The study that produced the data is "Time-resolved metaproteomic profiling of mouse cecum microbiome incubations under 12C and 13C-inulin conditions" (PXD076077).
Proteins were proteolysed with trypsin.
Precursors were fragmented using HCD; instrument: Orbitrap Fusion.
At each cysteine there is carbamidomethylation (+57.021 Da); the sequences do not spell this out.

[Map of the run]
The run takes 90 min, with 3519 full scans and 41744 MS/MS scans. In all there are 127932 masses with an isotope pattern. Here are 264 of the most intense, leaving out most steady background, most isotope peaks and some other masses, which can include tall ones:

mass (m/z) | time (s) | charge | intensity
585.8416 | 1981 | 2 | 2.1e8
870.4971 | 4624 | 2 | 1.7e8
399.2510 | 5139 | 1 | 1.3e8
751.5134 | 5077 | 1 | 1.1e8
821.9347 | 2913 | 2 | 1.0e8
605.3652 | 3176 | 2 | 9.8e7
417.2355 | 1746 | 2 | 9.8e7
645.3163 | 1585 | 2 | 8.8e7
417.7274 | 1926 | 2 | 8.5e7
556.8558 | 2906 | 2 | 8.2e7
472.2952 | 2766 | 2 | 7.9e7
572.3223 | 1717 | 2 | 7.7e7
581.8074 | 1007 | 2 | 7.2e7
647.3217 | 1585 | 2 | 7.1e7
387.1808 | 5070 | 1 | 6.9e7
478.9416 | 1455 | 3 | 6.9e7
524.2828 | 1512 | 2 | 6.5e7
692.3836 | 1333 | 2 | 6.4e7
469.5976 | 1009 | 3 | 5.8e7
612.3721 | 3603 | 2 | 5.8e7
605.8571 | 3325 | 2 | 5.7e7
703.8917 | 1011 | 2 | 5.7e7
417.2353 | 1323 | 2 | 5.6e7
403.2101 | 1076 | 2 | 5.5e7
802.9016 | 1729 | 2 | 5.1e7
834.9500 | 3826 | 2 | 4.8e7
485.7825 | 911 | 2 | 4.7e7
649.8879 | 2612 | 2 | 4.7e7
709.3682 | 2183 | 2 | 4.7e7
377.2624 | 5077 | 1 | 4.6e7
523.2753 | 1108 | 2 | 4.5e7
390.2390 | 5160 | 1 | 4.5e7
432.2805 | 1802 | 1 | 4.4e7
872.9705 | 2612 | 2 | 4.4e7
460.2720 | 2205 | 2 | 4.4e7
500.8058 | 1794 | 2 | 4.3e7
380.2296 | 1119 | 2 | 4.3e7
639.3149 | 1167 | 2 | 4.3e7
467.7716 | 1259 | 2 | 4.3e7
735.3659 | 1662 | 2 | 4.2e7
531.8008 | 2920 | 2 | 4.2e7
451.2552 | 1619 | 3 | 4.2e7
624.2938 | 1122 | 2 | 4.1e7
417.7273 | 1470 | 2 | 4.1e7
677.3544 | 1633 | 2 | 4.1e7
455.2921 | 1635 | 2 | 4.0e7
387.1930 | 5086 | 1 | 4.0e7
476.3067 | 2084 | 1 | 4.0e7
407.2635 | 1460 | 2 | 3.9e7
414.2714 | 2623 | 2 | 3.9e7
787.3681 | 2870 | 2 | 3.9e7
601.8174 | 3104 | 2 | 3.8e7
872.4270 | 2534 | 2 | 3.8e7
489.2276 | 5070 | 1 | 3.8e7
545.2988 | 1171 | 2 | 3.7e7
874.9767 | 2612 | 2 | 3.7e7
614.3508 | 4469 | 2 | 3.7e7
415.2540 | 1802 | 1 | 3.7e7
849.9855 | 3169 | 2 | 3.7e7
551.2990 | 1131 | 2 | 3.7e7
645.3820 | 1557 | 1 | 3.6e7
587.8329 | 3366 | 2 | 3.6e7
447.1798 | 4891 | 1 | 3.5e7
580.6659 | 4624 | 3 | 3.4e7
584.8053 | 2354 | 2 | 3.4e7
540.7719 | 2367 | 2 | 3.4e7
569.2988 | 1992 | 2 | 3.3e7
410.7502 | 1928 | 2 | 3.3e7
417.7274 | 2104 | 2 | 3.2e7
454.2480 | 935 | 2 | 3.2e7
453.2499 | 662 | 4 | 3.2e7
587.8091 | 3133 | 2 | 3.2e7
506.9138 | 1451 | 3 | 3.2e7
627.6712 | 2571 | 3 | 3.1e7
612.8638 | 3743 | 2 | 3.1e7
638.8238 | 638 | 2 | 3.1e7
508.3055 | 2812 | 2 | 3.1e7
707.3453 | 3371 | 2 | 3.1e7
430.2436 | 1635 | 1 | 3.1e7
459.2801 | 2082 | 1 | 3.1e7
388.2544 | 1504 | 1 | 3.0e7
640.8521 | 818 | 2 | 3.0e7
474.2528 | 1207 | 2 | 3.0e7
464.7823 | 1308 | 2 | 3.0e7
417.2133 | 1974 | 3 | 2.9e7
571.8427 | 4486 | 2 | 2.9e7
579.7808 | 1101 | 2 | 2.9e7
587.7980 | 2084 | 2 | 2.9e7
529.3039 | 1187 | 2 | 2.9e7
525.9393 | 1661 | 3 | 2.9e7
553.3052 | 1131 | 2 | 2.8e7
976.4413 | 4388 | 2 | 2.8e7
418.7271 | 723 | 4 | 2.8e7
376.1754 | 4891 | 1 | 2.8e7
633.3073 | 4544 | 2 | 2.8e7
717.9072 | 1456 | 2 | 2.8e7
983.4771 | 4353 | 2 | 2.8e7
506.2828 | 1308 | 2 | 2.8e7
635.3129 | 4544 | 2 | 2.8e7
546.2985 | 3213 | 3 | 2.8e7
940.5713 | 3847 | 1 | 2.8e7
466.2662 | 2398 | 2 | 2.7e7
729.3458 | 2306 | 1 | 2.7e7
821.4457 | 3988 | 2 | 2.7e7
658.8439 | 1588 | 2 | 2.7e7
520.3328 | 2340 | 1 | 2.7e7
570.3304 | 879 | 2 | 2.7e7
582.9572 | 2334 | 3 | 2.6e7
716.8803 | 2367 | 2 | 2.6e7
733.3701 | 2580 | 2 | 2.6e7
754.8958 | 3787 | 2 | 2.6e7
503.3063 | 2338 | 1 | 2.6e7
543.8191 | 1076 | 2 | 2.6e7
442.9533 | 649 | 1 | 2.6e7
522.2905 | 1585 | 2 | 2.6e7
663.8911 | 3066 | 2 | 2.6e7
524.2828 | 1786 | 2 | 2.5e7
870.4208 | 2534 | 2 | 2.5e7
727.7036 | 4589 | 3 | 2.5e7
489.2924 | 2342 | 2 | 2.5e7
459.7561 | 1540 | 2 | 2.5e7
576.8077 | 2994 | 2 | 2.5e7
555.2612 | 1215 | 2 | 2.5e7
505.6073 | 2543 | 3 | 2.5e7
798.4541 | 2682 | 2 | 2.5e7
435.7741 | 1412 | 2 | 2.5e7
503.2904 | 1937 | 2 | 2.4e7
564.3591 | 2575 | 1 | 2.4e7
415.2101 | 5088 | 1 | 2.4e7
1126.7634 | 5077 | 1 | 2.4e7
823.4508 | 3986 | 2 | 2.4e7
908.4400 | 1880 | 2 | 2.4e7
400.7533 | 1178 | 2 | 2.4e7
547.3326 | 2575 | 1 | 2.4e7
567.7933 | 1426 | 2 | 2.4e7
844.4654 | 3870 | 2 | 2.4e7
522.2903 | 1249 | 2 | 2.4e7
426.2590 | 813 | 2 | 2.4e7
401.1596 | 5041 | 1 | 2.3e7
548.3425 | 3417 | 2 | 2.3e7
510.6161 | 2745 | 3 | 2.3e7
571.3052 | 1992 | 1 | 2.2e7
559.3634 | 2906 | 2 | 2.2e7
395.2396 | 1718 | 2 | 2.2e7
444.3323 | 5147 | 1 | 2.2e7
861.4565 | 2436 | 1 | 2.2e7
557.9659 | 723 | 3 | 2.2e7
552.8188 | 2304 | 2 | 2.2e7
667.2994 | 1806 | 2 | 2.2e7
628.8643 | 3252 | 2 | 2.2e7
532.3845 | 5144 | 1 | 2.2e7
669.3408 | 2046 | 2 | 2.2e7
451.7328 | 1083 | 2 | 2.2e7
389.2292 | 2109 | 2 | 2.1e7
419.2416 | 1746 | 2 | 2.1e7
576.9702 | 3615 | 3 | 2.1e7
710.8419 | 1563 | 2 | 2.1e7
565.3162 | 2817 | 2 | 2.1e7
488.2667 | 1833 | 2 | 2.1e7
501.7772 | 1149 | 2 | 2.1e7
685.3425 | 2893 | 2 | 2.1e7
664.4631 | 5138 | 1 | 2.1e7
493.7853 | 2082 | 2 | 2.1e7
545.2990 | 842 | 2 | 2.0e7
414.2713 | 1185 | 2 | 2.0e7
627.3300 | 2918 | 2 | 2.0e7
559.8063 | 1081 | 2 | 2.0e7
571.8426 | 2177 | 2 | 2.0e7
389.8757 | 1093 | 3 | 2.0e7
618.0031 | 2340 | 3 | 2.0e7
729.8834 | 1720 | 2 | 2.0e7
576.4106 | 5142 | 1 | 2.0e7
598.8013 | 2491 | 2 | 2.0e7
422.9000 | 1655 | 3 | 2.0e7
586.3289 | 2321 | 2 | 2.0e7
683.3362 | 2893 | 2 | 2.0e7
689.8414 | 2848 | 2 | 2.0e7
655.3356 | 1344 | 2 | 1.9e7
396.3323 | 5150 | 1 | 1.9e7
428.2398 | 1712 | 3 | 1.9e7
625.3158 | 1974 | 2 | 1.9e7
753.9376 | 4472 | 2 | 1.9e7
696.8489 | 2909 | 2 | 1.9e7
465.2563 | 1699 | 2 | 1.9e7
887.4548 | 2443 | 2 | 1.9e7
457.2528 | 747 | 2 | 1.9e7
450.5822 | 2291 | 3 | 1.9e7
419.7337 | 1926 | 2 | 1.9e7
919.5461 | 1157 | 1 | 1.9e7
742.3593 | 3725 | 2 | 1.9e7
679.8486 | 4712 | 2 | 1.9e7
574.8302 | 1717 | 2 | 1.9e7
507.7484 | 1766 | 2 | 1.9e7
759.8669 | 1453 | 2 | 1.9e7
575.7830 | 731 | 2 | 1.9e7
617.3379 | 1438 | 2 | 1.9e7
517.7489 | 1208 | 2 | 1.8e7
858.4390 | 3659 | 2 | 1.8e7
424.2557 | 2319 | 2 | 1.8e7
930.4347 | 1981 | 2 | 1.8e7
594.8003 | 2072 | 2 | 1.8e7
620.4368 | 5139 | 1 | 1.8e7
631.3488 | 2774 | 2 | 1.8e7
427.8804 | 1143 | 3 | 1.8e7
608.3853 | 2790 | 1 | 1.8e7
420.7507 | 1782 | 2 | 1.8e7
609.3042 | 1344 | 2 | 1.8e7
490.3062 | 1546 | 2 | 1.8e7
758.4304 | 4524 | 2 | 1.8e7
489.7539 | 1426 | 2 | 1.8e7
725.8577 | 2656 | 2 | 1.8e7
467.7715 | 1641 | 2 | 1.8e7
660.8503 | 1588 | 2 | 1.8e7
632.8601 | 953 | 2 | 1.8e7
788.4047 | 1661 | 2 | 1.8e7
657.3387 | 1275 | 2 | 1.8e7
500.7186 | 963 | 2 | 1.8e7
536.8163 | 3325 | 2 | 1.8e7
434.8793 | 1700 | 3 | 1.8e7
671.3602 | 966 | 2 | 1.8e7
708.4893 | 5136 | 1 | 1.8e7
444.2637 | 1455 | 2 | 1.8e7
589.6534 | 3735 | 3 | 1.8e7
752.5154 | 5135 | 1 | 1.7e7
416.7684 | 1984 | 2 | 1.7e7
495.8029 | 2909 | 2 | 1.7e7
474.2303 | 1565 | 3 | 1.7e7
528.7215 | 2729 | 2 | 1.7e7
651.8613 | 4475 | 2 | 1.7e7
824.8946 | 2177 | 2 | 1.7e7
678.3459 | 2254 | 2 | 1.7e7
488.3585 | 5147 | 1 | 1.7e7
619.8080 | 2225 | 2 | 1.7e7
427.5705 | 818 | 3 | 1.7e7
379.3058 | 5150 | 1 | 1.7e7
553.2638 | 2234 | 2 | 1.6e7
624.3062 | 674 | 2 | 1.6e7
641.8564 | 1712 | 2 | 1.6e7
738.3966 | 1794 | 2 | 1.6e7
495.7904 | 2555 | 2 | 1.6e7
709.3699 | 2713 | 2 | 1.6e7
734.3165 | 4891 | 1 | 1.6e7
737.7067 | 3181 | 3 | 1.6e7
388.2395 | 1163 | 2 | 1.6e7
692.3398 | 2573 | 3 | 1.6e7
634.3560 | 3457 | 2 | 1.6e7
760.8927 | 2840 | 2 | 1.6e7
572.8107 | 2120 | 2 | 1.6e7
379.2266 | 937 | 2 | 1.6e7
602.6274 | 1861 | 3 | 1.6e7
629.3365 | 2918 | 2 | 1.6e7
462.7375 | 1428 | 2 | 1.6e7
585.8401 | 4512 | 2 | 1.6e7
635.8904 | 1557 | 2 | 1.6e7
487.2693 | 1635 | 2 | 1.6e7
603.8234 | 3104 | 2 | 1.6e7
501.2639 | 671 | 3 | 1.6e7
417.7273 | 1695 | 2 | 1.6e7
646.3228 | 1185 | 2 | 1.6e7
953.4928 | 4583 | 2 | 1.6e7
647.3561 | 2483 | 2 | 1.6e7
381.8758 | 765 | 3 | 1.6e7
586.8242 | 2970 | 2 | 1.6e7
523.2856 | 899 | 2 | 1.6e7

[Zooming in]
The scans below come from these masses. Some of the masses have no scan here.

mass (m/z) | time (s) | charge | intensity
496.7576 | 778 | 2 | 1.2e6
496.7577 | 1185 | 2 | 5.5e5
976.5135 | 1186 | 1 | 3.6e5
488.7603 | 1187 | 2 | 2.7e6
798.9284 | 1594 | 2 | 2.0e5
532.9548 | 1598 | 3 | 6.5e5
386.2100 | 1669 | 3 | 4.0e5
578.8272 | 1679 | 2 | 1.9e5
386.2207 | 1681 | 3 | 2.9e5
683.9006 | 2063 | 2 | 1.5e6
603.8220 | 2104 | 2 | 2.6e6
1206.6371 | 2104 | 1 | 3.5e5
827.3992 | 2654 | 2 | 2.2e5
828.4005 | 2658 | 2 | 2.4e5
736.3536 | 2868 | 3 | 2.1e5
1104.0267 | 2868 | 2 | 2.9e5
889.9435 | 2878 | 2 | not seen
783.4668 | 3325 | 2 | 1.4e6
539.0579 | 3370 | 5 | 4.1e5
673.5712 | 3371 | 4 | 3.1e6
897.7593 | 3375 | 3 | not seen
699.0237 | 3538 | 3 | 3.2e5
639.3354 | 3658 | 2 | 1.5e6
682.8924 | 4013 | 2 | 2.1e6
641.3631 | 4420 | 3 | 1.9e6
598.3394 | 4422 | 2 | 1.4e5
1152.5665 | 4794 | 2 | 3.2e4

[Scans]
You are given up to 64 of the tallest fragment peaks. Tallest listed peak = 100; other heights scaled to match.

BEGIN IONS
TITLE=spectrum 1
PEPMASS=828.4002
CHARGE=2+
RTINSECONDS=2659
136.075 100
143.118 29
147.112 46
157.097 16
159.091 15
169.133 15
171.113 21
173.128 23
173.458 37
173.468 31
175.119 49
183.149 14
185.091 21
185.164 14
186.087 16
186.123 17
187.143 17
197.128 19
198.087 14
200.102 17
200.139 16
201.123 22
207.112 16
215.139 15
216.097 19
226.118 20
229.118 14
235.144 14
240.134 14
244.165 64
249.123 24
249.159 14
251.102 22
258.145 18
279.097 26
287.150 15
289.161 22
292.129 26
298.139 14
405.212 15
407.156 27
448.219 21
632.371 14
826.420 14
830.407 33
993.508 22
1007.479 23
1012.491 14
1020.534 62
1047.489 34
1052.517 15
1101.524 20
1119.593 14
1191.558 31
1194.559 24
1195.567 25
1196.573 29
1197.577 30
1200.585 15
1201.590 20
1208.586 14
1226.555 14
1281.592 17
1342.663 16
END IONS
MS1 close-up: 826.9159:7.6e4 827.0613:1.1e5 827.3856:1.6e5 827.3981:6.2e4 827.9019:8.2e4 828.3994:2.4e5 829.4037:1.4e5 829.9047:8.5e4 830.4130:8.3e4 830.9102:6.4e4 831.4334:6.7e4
Interpretation: AVTTSFGQVMVEDGGR picked at isotope +2 (60%)
Matched peaks:
143.118,a2+
171.113,b2+
175.119,y1+
244.165,a3+
289.161,y3+
1047.489,y10+
1194.559,y11+
1195.567,y11+ M+1
1196.573,y11+ M+2
1197.577,y11+ M+3
1281.592,y12+

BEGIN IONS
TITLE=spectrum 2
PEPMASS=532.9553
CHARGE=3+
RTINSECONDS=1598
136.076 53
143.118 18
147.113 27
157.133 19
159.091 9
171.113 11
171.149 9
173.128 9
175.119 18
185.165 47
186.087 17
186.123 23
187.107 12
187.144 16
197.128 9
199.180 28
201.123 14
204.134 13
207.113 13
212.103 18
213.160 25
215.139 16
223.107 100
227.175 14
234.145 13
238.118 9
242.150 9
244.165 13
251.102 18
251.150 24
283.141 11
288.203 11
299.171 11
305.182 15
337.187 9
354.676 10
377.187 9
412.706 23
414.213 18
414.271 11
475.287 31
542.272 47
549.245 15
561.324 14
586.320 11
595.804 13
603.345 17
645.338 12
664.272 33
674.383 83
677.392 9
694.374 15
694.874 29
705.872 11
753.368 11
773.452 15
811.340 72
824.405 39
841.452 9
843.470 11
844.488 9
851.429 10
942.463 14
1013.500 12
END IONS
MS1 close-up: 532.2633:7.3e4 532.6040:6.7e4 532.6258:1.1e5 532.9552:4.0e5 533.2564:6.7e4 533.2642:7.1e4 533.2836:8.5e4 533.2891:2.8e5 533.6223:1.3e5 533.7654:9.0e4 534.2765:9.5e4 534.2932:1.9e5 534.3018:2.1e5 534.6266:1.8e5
Interpretation: LHYQPNAVAQGLASK (99%)
Matched peaks:
136.076,immonium Y
147.113,y1+
201.123,y4-NH3++
234.145,y2+
242.150,int(AVA)
251.150,b2+
283.141,int(PNA)
299.171,int(VAQ)
305.182,y3+
377.187,b6++
412.706,b7++
414.213,b3+
475.287,y5+
542.272,b4+
586.320,y6-NH3+
603.345,y6+
674.383,y7+
753.368,b6+
773.452,y8+
824.405,b7+
844.488,y9+

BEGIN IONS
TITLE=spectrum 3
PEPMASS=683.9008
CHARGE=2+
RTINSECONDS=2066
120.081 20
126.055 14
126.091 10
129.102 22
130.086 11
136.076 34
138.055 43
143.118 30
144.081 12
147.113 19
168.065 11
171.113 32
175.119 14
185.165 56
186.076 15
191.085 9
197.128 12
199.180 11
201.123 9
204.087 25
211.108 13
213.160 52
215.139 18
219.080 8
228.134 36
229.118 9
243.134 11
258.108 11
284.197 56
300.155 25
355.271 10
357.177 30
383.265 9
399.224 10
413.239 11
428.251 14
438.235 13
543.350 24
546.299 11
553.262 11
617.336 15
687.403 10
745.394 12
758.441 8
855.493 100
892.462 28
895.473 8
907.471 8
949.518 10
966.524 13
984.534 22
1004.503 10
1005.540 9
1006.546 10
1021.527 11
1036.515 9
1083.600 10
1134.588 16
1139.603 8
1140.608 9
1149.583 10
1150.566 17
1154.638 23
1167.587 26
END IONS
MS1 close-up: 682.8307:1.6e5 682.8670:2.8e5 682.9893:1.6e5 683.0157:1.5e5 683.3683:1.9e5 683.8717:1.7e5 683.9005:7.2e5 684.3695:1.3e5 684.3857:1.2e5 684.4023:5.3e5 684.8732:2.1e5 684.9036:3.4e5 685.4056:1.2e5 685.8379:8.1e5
Interpretation: VIAVEPAGSPVLSK (99%)
Matched peaks:
129.102,y1-H2O+
130.086,y1-NH3+
147.113,y1+
185.165,a2+
213.160,b2+
284.197,b3+
300.155,int(AVE)
355.271,a4+
383.265,b4+
413.239,int(IAVE)
428.251,y9++
543.350,y5+
687.403,y7+
758.441,y8+
855.493,y9+
966.524,y10-H2O+
984.534,y10+
1083.600,y11+
1154.638,y12+

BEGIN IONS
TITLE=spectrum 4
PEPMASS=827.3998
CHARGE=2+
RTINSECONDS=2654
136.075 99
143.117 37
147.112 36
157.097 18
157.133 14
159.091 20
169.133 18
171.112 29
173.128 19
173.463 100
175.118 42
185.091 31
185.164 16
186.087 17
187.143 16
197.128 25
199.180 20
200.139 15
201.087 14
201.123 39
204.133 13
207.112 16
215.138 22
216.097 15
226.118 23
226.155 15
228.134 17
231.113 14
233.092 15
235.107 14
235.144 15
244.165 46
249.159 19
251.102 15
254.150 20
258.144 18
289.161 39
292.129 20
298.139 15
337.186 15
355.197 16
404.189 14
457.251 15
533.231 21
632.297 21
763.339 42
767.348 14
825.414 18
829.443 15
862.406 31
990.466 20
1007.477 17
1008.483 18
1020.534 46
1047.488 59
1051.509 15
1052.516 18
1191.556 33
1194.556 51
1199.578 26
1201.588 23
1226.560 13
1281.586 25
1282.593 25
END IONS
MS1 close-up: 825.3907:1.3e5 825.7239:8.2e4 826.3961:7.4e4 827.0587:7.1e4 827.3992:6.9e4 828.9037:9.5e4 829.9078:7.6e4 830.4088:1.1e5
Interpretation: AVTTSFGQVMVEDGGR (99%)
Matched peaks:
143.117,a2+
171.112,b2+
175.118,y1+
244.165,a3+
254.150,b3-H2O+
289.161,y3+
292.129,int(SFG)
355.197,b4-H2O+
404.189,y4+
533.231,y5+
632.297,y6+
763.339,y7+
862.406,y8+
990.466,y9+
1047.488,y10+
1194.556,y11+
1281.586,y12+
1282.593,y12+ M+1

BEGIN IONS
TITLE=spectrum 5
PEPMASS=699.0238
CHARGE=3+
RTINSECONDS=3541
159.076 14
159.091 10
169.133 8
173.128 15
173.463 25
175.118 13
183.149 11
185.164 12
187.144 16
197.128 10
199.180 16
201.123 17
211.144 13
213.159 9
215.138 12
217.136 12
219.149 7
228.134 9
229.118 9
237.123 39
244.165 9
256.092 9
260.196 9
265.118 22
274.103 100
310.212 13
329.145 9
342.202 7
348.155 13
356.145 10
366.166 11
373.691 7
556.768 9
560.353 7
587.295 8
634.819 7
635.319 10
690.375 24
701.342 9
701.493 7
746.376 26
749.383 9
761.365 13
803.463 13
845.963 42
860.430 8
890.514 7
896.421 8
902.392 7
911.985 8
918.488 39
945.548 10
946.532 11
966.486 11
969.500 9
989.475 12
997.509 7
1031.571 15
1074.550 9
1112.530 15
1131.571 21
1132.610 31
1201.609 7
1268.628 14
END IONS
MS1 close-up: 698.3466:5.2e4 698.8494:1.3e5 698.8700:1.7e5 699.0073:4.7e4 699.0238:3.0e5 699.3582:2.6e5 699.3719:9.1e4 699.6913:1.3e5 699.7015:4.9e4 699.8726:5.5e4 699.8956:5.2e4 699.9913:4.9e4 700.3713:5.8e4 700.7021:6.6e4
Interpretation: unidentified

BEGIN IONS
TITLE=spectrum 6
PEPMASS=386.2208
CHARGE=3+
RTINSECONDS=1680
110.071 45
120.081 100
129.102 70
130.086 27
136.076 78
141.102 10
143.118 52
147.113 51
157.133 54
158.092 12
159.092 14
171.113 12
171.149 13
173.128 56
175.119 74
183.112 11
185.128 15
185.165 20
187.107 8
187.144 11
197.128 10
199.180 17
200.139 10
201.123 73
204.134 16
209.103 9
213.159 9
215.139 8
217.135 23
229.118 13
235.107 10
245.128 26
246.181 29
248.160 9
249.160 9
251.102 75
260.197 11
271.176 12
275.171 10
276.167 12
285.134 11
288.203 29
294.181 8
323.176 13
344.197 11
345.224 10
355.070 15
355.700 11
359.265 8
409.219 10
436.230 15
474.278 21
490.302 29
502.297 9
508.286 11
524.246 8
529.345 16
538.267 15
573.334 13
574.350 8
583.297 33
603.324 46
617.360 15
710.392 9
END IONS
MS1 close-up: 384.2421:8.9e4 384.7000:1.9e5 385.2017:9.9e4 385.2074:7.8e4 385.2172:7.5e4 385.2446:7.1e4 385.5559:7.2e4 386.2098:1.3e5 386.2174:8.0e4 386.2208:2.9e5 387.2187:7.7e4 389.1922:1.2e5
Interpretation: VSIFHALNQK (99%)
Matched peaks:
110.071,immonium H
120.081,immonium F
129.102,y1-H2O+
130.086,y1-NH3+
147.113,y1+
187.107,b2+
275.171,y2+
355.700,y6++
502.297,y4+
573.334,y5+
710.392,y6+

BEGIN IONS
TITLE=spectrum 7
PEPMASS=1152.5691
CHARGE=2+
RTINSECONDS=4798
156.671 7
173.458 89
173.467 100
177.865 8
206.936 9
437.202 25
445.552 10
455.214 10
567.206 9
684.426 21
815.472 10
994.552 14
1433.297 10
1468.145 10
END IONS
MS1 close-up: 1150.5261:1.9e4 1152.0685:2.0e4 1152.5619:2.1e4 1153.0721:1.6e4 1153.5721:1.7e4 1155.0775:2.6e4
Interpretation: EPVEVFEEAMNNVMPVLEVK picked at isotope +1 (60%)
Matched peaks:
437.202,b4-H2O+
455.214,b4+
684.426,y6+
815.472,y7+

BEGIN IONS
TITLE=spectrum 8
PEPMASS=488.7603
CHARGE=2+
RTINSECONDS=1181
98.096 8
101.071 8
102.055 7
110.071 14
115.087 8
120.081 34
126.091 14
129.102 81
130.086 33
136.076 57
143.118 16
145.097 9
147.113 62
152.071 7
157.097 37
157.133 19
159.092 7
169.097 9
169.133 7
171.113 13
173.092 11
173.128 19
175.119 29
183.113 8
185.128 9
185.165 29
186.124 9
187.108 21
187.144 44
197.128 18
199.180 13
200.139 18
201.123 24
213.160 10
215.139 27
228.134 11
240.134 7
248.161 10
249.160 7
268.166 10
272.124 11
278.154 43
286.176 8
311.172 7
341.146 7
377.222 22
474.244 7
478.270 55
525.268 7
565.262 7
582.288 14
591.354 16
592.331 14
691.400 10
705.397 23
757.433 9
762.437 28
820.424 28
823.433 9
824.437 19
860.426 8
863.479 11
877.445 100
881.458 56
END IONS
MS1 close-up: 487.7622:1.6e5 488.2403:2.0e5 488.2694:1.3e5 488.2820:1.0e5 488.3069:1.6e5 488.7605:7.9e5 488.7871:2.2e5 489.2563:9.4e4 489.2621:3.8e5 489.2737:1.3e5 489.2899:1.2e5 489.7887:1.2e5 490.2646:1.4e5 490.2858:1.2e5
Interpretation: VGDNITVMK (99%)
Matched peaks:
129.102,a2+
130.086,y1-NH3+
147.113,y1+
157.097,b2+
173.128,int(TV-CO)
183.113,int(TV-H2O)
187.144,int(IT-CO)
197.128,int(IT-H2O)
200.139,int(NI-CO)
201.123,int(TV)
215.139,int(IT)
228.134,int(NI)
272.124,b3+
278.154,y2+
377.222,y3+
478.270,y4+
582.288,b6-H2O+
591.354,y5+
705.397,y6+
820.424,y7+
860.426,y8-NH3+
877.445,y8+

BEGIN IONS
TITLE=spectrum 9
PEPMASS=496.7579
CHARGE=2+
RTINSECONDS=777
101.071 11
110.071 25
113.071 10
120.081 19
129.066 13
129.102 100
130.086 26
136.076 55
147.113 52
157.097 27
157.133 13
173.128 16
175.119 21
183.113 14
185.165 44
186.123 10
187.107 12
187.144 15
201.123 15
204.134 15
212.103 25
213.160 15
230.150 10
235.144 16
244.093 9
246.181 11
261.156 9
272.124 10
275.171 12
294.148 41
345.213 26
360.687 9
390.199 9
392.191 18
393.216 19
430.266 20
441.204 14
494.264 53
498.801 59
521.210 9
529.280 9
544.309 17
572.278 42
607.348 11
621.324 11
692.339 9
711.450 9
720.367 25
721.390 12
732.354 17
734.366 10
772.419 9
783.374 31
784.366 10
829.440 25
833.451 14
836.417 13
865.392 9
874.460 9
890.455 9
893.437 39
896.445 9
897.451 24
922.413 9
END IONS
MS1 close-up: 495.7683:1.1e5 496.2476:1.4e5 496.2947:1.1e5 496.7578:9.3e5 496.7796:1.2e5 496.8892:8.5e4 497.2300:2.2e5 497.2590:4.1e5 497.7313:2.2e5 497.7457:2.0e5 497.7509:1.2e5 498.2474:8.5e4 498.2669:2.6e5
Relative to scan 8, the neutral mass is about 16.00 Da heavier. Recurring here: that scan's b2+, b3+ and y1+. Shifted by that mass: that scan's y2+ to 294.148, y3+ to 393.216, y4+ to 494.264, y5+ to 607.348, y6+ to 721.390.
Interpretation: VGDNITVM(+15.99)K (99%)
Matched peaks:
129.102,a2+
130.086,y1-NH3+
147.113,y1+
157.097,b2+
230.150,y2-CH4SO+
272.124,b3+
294.148,y2+
393.216,y3+
430.266,y4-CH4SO+
494.264,y4+
607.348,y5+
721.390,y6+
772.419,y7-CH4SO+
829.440,y8-CH4SO+
836.417,y7+
893.437,y8+

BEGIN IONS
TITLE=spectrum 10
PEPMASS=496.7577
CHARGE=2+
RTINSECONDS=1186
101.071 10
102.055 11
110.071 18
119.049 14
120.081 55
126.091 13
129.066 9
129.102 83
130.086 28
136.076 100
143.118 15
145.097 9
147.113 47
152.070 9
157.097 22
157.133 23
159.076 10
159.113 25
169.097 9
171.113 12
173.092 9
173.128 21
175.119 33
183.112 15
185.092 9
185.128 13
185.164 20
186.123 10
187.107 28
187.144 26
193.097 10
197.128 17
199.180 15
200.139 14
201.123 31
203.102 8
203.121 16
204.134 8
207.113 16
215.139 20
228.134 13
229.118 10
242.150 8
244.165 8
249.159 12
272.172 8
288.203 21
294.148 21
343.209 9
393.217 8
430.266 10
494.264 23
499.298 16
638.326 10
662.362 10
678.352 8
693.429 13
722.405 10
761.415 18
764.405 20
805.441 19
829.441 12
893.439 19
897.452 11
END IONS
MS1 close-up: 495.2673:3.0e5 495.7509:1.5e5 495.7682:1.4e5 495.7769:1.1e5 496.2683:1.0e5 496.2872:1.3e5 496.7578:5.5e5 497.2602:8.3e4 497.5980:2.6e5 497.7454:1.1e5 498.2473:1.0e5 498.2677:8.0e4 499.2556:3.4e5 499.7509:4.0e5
The same precursor as scan 9, but 7 min later. The peaks in common include that scan's b2+, y1+, y2+, y3+, y4+ and y8+.
Interpretation: VGDNITVM(+15.99)K (99%)
Matched peaks:
129.102,a2+
130.086,y1-NH3+
147.113,y1+
157.097,b2+
294.148,y2+
393.217,y3+
430.266,y4-CH4SO+
494.264,y4+
829.441,y8-CH4SO+
893.439,y8+

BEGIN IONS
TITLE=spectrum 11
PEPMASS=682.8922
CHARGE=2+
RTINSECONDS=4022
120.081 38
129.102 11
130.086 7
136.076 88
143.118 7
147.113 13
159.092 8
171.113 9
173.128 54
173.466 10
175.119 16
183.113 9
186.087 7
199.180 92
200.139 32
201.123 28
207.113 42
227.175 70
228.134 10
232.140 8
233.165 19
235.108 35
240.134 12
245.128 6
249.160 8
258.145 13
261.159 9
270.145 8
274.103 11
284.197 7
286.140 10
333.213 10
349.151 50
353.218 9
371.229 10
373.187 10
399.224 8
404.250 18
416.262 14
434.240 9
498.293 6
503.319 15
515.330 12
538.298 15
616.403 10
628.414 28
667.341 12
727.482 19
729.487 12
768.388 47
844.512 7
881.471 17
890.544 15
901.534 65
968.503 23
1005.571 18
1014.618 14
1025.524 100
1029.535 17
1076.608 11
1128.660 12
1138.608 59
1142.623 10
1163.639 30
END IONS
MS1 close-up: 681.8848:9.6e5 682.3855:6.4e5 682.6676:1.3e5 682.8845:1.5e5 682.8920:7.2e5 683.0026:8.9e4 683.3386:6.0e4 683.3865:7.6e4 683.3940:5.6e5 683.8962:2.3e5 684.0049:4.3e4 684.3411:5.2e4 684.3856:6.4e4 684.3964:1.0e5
Interpretation: LLIGSITEYVTR (99%)
Matched peaks:
136.076,immonium Y
175.119,y1+
199.180,a2+
227.175,b2+
240.134,int(IGS-H2O)
258.145,int(IGS)
284.197,int(LIG)
371.229,int(LIGS)
538.298,y4+
667.341,y5+
768.388,y6+
881.471,y7+
968.503,y8+
1025.524,y9+
1138.608,y10+
Apparently also in the isolation window: YANIGDIIVASVK (2+, m/z 681.88): y1+ 147.113, b2+ 235.108, y3+ 333.213, b3+ 349.151, y4+ 404.250, y5+ 503.319, y6+ 616.403, y7+ 729.487, y8+ 844.512, y9+ 901.534, y10+ 1014.618, y11+ 1128.660

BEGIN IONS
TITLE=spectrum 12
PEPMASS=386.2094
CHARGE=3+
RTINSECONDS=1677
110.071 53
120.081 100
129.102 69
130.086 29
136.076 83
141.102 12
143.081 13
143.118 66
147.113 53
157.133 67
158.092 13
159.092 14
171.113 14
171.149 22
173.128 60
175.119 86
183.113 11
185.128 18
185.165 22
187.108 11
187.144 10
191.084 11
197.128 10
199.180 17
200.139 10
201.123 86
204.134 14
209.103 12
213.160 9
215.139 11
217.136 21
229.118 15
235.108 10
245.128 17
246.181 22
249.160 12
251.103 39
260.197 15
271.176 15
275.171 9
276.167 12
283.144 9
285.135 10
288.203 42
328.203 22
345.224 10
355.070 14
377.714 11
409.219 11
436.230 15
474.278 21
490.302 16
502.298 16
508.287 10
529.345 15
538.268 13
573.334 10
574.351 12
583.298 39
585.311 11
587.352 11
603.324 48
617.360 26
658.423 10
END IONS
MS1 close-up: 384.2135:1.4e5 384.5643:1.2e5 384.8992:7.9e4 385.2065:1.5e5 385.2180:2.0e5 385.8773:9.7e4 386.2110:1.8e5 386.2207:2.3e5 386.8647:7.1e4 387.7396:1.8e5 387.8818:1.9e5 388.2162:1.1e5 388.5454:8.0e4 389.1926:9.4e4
Interpretation: ISMAHSLELR (98%)
Matched peaks:
110.071,immonium H
158.092,y1-NH3+
173.128,a2+
175.119,y1+
183.113,b2-H2O+
201.123,b2+
271.176,y2-NH3+
288.203,y2+
377.714,y6++
409.219,int(AHSL)
617.360,y5+

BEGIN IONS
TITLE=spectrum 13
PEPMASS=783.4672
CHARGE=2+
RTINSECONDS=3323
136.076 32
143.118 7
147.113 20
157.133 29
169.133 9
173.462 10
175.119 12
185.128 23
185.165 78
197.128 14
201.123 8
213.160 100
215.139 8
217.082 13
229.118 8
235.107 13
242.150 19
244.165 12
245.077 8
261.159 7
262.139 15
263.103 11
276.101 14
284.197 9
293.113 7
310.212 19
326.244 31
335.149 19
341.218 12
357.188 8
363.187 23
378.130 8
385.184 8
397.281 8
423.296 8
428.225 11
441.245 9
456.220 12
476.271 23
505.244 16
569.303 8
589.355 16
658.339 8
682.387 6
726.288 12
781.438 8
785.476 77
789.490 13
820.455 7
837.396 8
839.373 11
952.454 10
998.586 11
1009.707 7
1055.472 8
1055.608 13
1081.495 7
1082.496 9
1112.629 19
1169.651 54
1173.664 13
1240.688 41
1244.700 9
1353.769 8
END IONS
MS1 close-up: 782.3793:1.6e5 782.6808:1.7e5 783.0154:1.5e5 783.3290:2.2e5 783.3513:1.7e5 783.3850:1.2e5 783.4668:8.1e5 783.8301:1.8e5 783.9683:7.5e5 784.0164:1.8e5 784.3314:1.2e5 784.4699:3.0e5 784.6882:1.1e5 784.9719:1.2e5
Interpretation: LVIAGGGGGVPVIITDK (99%)
Matched peaks:
147.113,y1+
157.133,int(IA-CO)
169.133,int(VP-CO)
185.128,int(IA)
185.165,a2+
197.128,int(VP)
213.160,b2+
215.139,int(IT)
217.082,int(TD)
242.150,int(IAG)
262.139,y2+
284.197,int(VIA)
310.212,int(PVI)
326.244,b3+
341.218,int(VIAG)
363.187,y3+
397.281,b4+
423.296,int(PVII)
476.271,y4+
589.355,y5+
682.387,b9+
785.476,y7+
998.586,y10+
1055.608,y11+
1112.629,y12+
1169.651,y13+
1240.688,y14+
1353.769,y15+

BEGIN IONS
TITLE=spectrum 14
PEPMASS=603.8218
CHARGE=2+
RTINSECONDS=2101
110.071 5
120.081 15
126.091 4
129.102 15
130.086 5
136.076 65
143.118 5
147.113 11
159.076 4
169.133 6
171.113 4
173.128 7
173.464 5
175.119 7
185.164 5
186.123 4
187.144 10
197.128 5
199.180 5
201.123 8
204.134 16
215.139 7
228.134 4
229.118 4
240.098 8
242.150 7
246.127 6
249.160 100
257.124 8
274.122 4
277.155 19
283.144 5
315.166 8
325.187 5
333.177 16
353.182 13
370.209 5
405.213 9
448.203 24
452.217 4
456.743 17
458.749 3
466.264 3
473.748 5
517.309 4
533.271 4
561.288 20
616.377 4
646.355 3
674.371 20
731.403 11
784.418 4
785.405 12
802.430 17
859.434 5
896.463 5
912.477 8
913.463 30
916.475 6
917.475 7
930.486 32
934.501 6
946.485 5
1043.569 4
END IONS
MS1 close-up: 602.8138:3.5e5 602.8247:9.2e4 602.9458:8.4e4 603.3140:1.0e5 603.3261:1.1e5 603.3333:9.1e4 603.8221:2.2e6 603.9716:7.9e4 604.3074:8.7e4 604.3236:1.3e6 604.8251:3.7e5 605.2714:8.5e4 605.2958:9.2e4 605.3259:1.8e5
Interpretation: YIQQLIDEGK (99%)
Matched peaks:
129.102,y1-H2O+
130.086,y1-NH3+
136.076,immonium Y
147.113,y1+
186.123,y2-H2O+
201.123,int(ID-CO)
204.134,y2+
229.118,int(ID)
242.150,int(IQ)
249.160,a2+
257.124,int(QQ)
277.155,b2+
315.166,y3-H2O+
333.177,y3+
370.209,int(IQQ)
405.213,b3+
448.203,y4+
456.743,y8-H2O++
533.271,b4+
561.288,y5+
646.355,b5+
674.371,y6+
784.418,y7-H2O+
785.405,y7-NH3+
802.430,y7+
912.477,y8-H2O+
913.463,y8-NH3+
930.486,y8+
1043.569,y9+

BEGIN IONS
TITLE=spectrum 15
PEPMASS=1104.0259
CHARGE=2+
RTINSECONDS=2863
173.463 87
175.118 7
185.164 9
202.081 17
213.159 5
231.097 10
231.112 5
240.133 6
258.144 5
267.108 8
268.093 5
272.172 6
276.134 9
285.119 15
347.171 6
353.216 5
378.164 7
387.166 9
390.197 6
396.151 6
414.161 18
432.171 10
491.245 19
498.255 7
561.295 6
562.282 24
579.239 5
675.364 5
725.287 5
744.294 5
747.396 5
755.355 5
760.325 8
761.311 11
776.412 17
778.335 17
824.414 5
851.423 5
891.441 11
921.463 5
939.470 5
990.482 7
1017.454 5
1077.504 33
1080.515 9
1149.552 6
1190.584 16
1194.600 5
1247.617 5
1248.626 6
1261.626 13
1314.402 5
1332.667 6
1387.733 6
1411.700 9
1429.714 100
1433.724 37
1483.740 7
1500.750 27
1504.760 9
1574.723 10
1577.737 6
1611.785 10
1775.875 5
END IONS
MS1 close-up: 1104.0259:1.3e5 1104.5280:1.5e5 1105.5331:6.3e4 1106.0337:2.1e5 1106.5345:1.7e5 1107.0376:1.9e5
Interpretation: NSTEFQAPAAIGEDTIATNEK (99%)
Matched peaks:
202.081,b2+
231.097,int(TE)
240.133,int(APA)
258.144,y2-H2O+
276.134,int(FQ)
285.119,b3-H2O+
347.171,int(FQA)
353.216,int(PAAI)
378.164,int(TEF)
390.197,y3+
414.161,b4-H2O+
432.171,b4+
491.245,y4+
562.282,y5+
579.239,b5+
675.364,y6+
760.325,b7-H2O+
761.311,b7-NH3+
776.412,y7+
778.335,b7+
891.441,y8+
1017.454,b10+
1077.504,y10+
1190.584,y11+
1261.626,y12+
1332.667,y13+
1411.700,y14-H2O+
1429.714,y14+
1500.750,y15+
1611.785,y16-NH3+
1775.875,y17+

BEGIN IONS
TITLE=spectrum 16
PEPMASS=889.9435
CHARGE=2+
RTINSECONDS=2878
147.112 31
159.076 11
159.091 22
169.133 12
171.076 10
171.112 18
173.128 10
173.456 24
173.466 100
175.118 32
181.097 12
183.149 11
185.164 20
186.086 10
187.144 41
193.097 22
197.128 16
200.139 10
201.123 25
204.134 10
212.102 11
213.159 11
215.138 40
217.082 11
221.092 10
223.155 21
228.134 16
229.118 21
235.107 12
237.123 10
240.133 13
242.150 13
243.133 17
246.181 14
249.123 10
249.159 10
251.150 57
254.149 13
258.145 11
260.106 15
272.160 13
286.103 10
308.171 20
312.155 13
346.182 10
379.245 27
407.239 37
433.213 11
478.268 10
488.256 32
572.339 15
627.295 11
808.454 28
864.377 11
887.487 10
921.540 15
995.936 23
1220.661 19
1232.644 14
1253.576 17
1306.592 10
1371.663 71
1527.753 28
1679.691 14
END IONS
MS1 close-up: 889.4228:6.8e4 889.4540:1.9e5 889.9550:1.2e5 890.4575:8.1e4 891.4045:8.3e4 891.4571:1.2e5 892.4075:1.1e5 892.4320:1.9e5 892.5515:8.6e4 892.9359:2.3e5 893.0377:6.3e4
Interpretation: GYSSYGNQIGLATGYVK picked at isotope +1 (75%)
Matched peaks:
147.112,y1+
193.097,a2+
221.092,b2+
246.181,y2+
808.454,y8+
921.540,y9+
1220.661,y12+

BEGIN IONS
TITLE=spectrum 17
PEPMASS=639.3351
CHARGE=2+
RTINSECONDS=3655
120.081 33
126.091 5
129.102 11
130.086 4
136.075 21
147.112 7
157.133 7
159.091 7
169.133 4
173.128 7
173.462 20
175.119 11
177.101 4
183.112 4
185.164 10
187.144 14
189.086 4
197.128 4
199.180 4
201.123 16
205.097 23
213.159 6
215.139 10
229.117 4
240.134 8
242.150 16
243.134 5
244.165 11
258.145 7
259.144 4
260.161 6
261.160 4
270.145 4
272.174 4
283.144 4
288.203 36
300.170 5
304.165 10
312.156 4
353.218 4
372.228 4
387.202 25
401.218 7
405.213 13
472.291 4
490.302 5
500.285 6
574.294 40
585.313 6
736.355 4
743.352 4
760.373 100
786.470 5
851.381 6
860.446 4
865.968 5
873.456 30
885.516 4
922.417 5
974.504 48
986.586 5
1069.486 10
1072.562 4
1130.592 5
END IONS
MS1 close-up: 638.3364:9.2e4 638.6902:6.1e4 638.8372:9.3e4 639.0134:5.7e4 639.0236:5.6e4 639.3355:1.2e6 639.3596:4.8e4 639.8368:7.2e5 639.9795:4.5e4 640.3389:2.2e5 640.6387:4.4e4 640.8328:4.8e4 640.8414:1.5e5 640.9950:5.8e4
Interpretation: FGVTIWGNDLR (99%)
Matched peaks:
120.081,immonium F
159.091,immonium W
173.128,int(VT-CO)
175.119,y1+
177.101,a2+
183.112,int(VT-H2O)
187.144,int(TI-CO)
197.128,int(TI-H2O)
201.123,int(VT)
205.097,b2+
215.139,int(TI)
229.117,int(DL)
240.134,int(GVT-H2O)
258.145,int(GVT)
272.174,int(IW-CO)
288.203,y2+
300.170,int(IW)
304.165,b3+
387.202,b4-H2O+
401.218,int(TIW)
405.213,b4+
500.285,b5-H2O+
574.294,y5+
743.352,y6-NH3+
760.373,y6+
873.456,y7+
974.504,y8+
1130.592,y10+

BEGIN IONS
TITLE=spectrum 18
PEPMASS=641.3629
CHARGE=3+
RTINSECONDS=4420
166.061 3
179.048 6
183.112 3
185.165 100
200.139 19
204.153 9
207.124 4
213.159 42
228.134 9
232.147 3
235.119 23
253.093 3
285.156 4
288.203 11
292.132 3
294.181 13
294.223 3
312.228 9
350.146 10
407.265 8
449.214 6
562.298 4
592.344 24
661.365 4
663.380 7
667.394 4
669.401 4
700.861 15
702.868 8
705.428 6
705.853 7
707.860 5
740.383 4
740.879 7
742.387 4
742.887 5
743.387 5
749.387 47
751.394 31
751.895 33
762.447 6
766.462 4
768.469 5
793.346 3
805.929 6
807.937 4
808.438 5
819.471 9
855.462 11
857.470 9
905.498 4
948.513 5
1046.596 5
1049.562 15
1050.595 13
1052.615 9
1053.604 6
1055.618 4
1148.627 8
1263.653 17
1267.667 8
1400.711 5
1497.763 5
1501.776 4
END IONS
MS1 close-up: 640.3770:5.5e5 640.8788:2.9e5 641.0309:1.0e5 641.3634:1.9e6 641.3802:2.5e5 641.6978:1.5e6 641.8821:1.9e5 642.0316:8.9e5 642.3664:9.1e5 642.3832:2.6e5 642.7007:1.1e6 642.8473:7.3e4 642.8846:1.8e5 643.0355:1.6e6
Interpretation: LVVLPHDVTENIGQLFK (50%); alternatively LVVLPHDVTENLGQLFK (50%)
Matched peaks, taking the likeliest candidate:
185.165,a2+
200.139,int(NI-CO)
207.124,int(PH-CO)
213.159,b2+
228.134,int(NI)
235.119,int(PH)
253.093,int(HD)
285.156,int(NIG)
294.181,y2+
312.228,b3+
350.146,int(PHD)
407.265,y3+
449.214,int(PHDV)
592.344,y5+
700.861,y12++
705.428,y6+
740.383,y13-H2O++
740.879,y13-NH3++
749.387,y13++
805.929,y14++
819.471,y7+
855.462,y15++
948.513,y8+
1049.562,y9+
1148.627,y10+
1263.653,y11+
1400.711,y12+
1497.763,y13+

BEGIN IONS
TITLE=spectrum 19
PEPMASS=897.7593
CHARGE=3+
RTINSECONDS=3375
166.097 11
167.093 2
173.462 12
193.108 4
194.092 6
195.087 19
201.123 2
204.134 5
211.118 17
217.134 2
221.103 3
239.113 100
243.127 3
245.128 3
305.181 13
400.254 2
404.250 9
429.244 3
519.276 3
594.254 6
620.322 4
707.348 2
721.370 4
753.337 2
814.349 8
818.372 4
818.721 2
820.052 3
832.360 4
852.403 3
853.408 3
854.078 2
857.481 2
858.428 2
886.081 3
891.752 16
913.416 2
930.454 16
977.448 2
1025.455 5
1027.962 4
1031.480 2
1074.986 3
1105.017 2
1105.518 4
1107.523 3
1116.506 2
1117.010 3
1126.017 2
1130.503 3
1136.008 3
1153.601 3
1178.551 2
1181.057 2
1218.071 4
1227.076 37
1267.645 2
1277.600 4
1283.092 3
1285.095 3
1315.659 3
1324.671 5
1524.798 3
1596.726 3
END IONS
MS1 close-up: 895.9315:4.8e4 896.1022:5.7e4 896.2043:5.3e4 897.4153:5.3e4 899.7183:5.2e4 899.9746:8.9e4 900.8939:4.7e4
Interpretation: HTPFFSDYRPQFYFHTTDVTGK (99%)
Matched peaks:
201.123,int(VT)
204.134,y2+
211.118,a2+
217.134,int(PF-CO)
221.103,b2-H2O+
239.113,b2+
245.128,int(PF)
305.181,y3+
404.250,y4+
519.276,y5+
594.254,int(PFFSD)
620.322,y6+
721.370,y7+
814.349,b7-H2O+
832.360,b7+
858.428,y8+
891.752,p-H2O+++
930.454,y15++
1027.962,b16-NH3++
1031.480,y17++
1105.017,y18++
1105.518,y18++ M+1
1178.551,y19++
1218.071,y20-H2O++
1227.076,y20++
1277.600,y21++

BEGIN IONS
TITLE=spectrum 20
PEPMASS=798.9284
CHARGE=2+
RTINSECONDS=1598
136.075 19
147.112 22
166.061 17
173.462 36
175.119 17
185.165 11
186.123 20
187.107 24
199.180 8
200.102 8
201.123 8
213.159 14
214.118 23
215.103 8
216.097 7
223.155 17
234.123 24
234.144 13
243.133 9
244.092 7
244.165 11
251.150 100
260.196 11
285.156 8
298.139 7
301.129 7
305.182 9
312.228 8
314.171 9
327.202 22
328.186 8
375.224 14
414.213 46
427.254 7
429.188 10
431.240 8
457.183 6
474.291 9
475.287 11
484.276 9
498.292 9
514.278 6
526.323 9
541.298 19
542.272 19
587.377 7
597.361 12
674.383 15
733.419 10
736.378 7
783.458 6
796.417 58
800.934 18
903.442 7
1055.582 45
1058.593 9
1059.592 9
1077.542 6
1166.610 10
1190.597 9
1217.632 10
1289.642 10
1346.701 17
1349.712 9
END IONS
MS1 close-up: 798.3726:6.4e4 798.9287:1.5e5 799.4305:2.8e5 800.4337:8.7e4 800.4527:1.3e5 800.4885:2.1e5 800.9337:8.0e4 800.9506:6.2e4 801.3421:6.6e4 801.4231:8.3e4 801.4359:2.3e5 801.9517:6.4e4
Same neutral mass as scan 2, at another charge and at about the same time. The peaks in common include that scan's b2+, b3+, b4+, y1+, y2+, y3+, y5+ and y7+.
Interpretation: LHYQPNAVAQGLASK (99%)
Matched peaks:
136.075,immonium Y
147.112,y1+
223.155,a2+
234.144,y2+
251.150,b2+
285.156,int(NAV)
305.182,y3+
414.213,b3+
429.188,int(HYQ)
475.287,y5+
514.278,a4+
542.272,b4+
674.383,y7+
1055.582,y11+
1166.610,y12-NH3+
1346.701,y13+

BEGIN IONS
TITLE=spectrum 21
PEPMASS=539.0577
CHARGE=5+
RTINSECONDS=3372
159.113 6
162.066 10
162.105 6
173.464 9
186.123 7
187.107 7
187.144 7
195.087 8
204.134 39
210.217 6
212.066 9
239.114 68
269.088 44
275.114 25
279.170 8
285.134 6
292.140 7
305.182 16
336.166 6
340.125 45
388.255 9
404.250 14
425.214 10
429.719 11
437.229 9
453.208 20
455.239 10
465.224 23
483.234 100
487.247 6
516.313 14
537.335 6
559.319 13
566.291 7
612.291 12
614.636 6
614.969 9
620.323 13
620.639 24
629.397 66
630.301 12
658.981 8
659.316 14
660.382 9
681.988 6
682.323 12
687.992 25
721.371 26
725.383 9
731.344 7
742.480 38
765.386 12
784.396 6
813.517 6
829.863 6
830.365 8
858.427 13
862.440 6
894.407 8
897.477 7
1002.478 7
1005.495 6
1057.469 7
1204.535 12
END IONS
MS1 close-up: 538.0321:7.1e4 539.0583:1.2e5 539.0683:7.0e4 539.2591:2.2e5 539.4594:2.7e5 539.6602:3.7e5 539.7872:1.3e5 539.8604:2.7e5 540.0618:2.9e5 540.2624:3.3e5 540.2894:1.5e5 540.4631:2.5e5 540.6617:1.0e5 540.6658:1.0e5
Same neutral mass as scan 19, in a different charge state and at about the same time. Recurring here: scan 19's b2+, y2+, y3+, y4+, y6+, y7+ and y8+.
Interpretation: HTPFFSDYRPQFYFHTTDVTGK (99%)
Matched peaks:
186.123,y2-H2O+
187.107,y2-NH3+
204.134,y2+
239.114,b2+
285.134,int(FH)
305.182,y3+
336.166,b3+
404.250,y4+
429.719,y8++
455.239,a4+
465.224,b4-H2O+
483.234,b4+
612.291,b5-H2O+
620.323,y6+
620.639,y15+++
630.301,b5+
658.981,y16+++
659.316,y16+++ M+1
687.992,y17+++
721.371,y7+
858.427,y8+
1005.495,y9+

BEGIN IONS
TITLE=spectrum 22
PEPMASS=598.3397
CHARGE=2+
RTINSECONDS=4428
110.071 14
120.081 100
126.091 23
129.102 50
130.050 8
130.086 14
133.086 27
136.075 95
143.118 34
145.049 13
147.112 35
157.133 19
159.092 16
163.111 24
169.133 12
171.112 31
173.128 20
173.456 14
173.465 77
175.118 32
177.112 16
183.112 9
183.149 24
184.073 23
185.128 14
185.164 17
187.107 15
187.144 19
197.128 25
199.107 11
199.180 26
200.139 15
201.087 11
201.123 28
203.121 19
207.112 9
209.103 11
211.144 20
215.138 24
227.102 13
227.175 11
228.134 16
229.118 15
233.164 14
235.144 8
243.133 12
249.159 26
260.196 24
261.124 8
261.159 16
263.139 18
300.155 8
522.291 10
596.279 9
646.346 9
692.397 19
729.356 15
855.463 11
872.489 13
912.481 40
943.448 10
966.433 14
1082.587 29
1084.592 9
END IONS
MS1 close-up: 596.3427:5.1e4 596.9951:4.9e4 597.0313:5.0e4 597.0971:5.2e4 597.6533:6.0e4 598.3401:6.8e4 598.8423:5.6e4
Interpretation: LGLGYGLFDLK (99%)
Matched peaks:
120.081,immonium F
129.102,y1-H2O+
130.086,y1-NH3+
136.075,immonium Y
143.118,a2+
147.112,y1+
171.112,b2+
228.134,int(GLG)
260.196,y2+
522.291,y4+
692.397,y6+
855.463,y7+
912.481,y8+
1082.587,y10+

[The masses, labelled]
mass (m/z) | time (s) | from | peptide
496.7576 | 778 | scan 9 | VGDNITVM(+15.99)K
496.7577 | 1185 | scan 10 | VGDNITVM(+15.99)K
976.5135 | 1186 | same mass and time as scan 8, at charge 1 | VGDNITVMK
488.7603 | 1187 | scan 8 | VGDNITVMK
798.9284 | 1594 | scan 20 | LHYQPNAVAQGLASK
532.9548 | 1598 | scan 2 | LHYQPNAVAQGLASK
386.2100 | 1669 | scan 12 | ISMAHSLELR
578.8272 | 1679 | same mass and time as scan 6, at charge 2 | VSIFHALNQK
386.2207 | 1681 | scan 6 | VSIFHALNQK
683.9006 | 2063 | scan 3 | VIAVEPAGSPVLSK
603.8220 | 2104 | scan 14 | YIQQLIDEGK
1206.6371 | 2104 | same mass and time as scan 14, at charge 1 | YIQQLIDEGK
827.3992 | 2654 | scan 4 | AVTTSFGQVMVEDGGR
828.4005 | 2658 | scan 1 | AVTTSFGQVMVEDGGR picked at isotope +2 (uncertain)
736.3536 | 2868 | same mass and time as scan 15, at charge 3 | NSTEFQAPAAIGEDTIATNEK
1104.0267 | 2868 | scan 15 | NSTEFQAPAAIGEDTIATNEK
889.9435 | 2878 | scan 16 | GYSSYGNQIGLATGYVK picked at isotope +1 (uncertain)
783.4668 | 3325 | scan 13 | LVIAGGGGGVPVIITDK
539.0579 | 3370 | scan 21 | HTPFFSDYRPQFYFHTTDVTGK
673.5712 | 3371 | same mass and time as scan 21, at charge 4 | HTPFFSDYRPQFYFHTTDVTGK
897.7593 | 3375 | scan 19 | HTPFFSDYRPQFYFHTTDVTGK
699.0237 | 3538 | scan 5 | unlabelled
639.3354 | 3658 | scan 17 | FGVTIWGNDLR
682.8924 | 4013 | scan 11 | LLIGSITEYVTR
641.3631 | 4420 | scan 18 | LVVLPHDVTENIGQLFK (I or L uncertain)
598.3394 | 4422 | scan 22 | LGLGYGLFDLK
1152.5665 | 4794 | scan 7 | EPVEVFEEAMNNVMPVLEVK picked at isotope +1 (uncertain)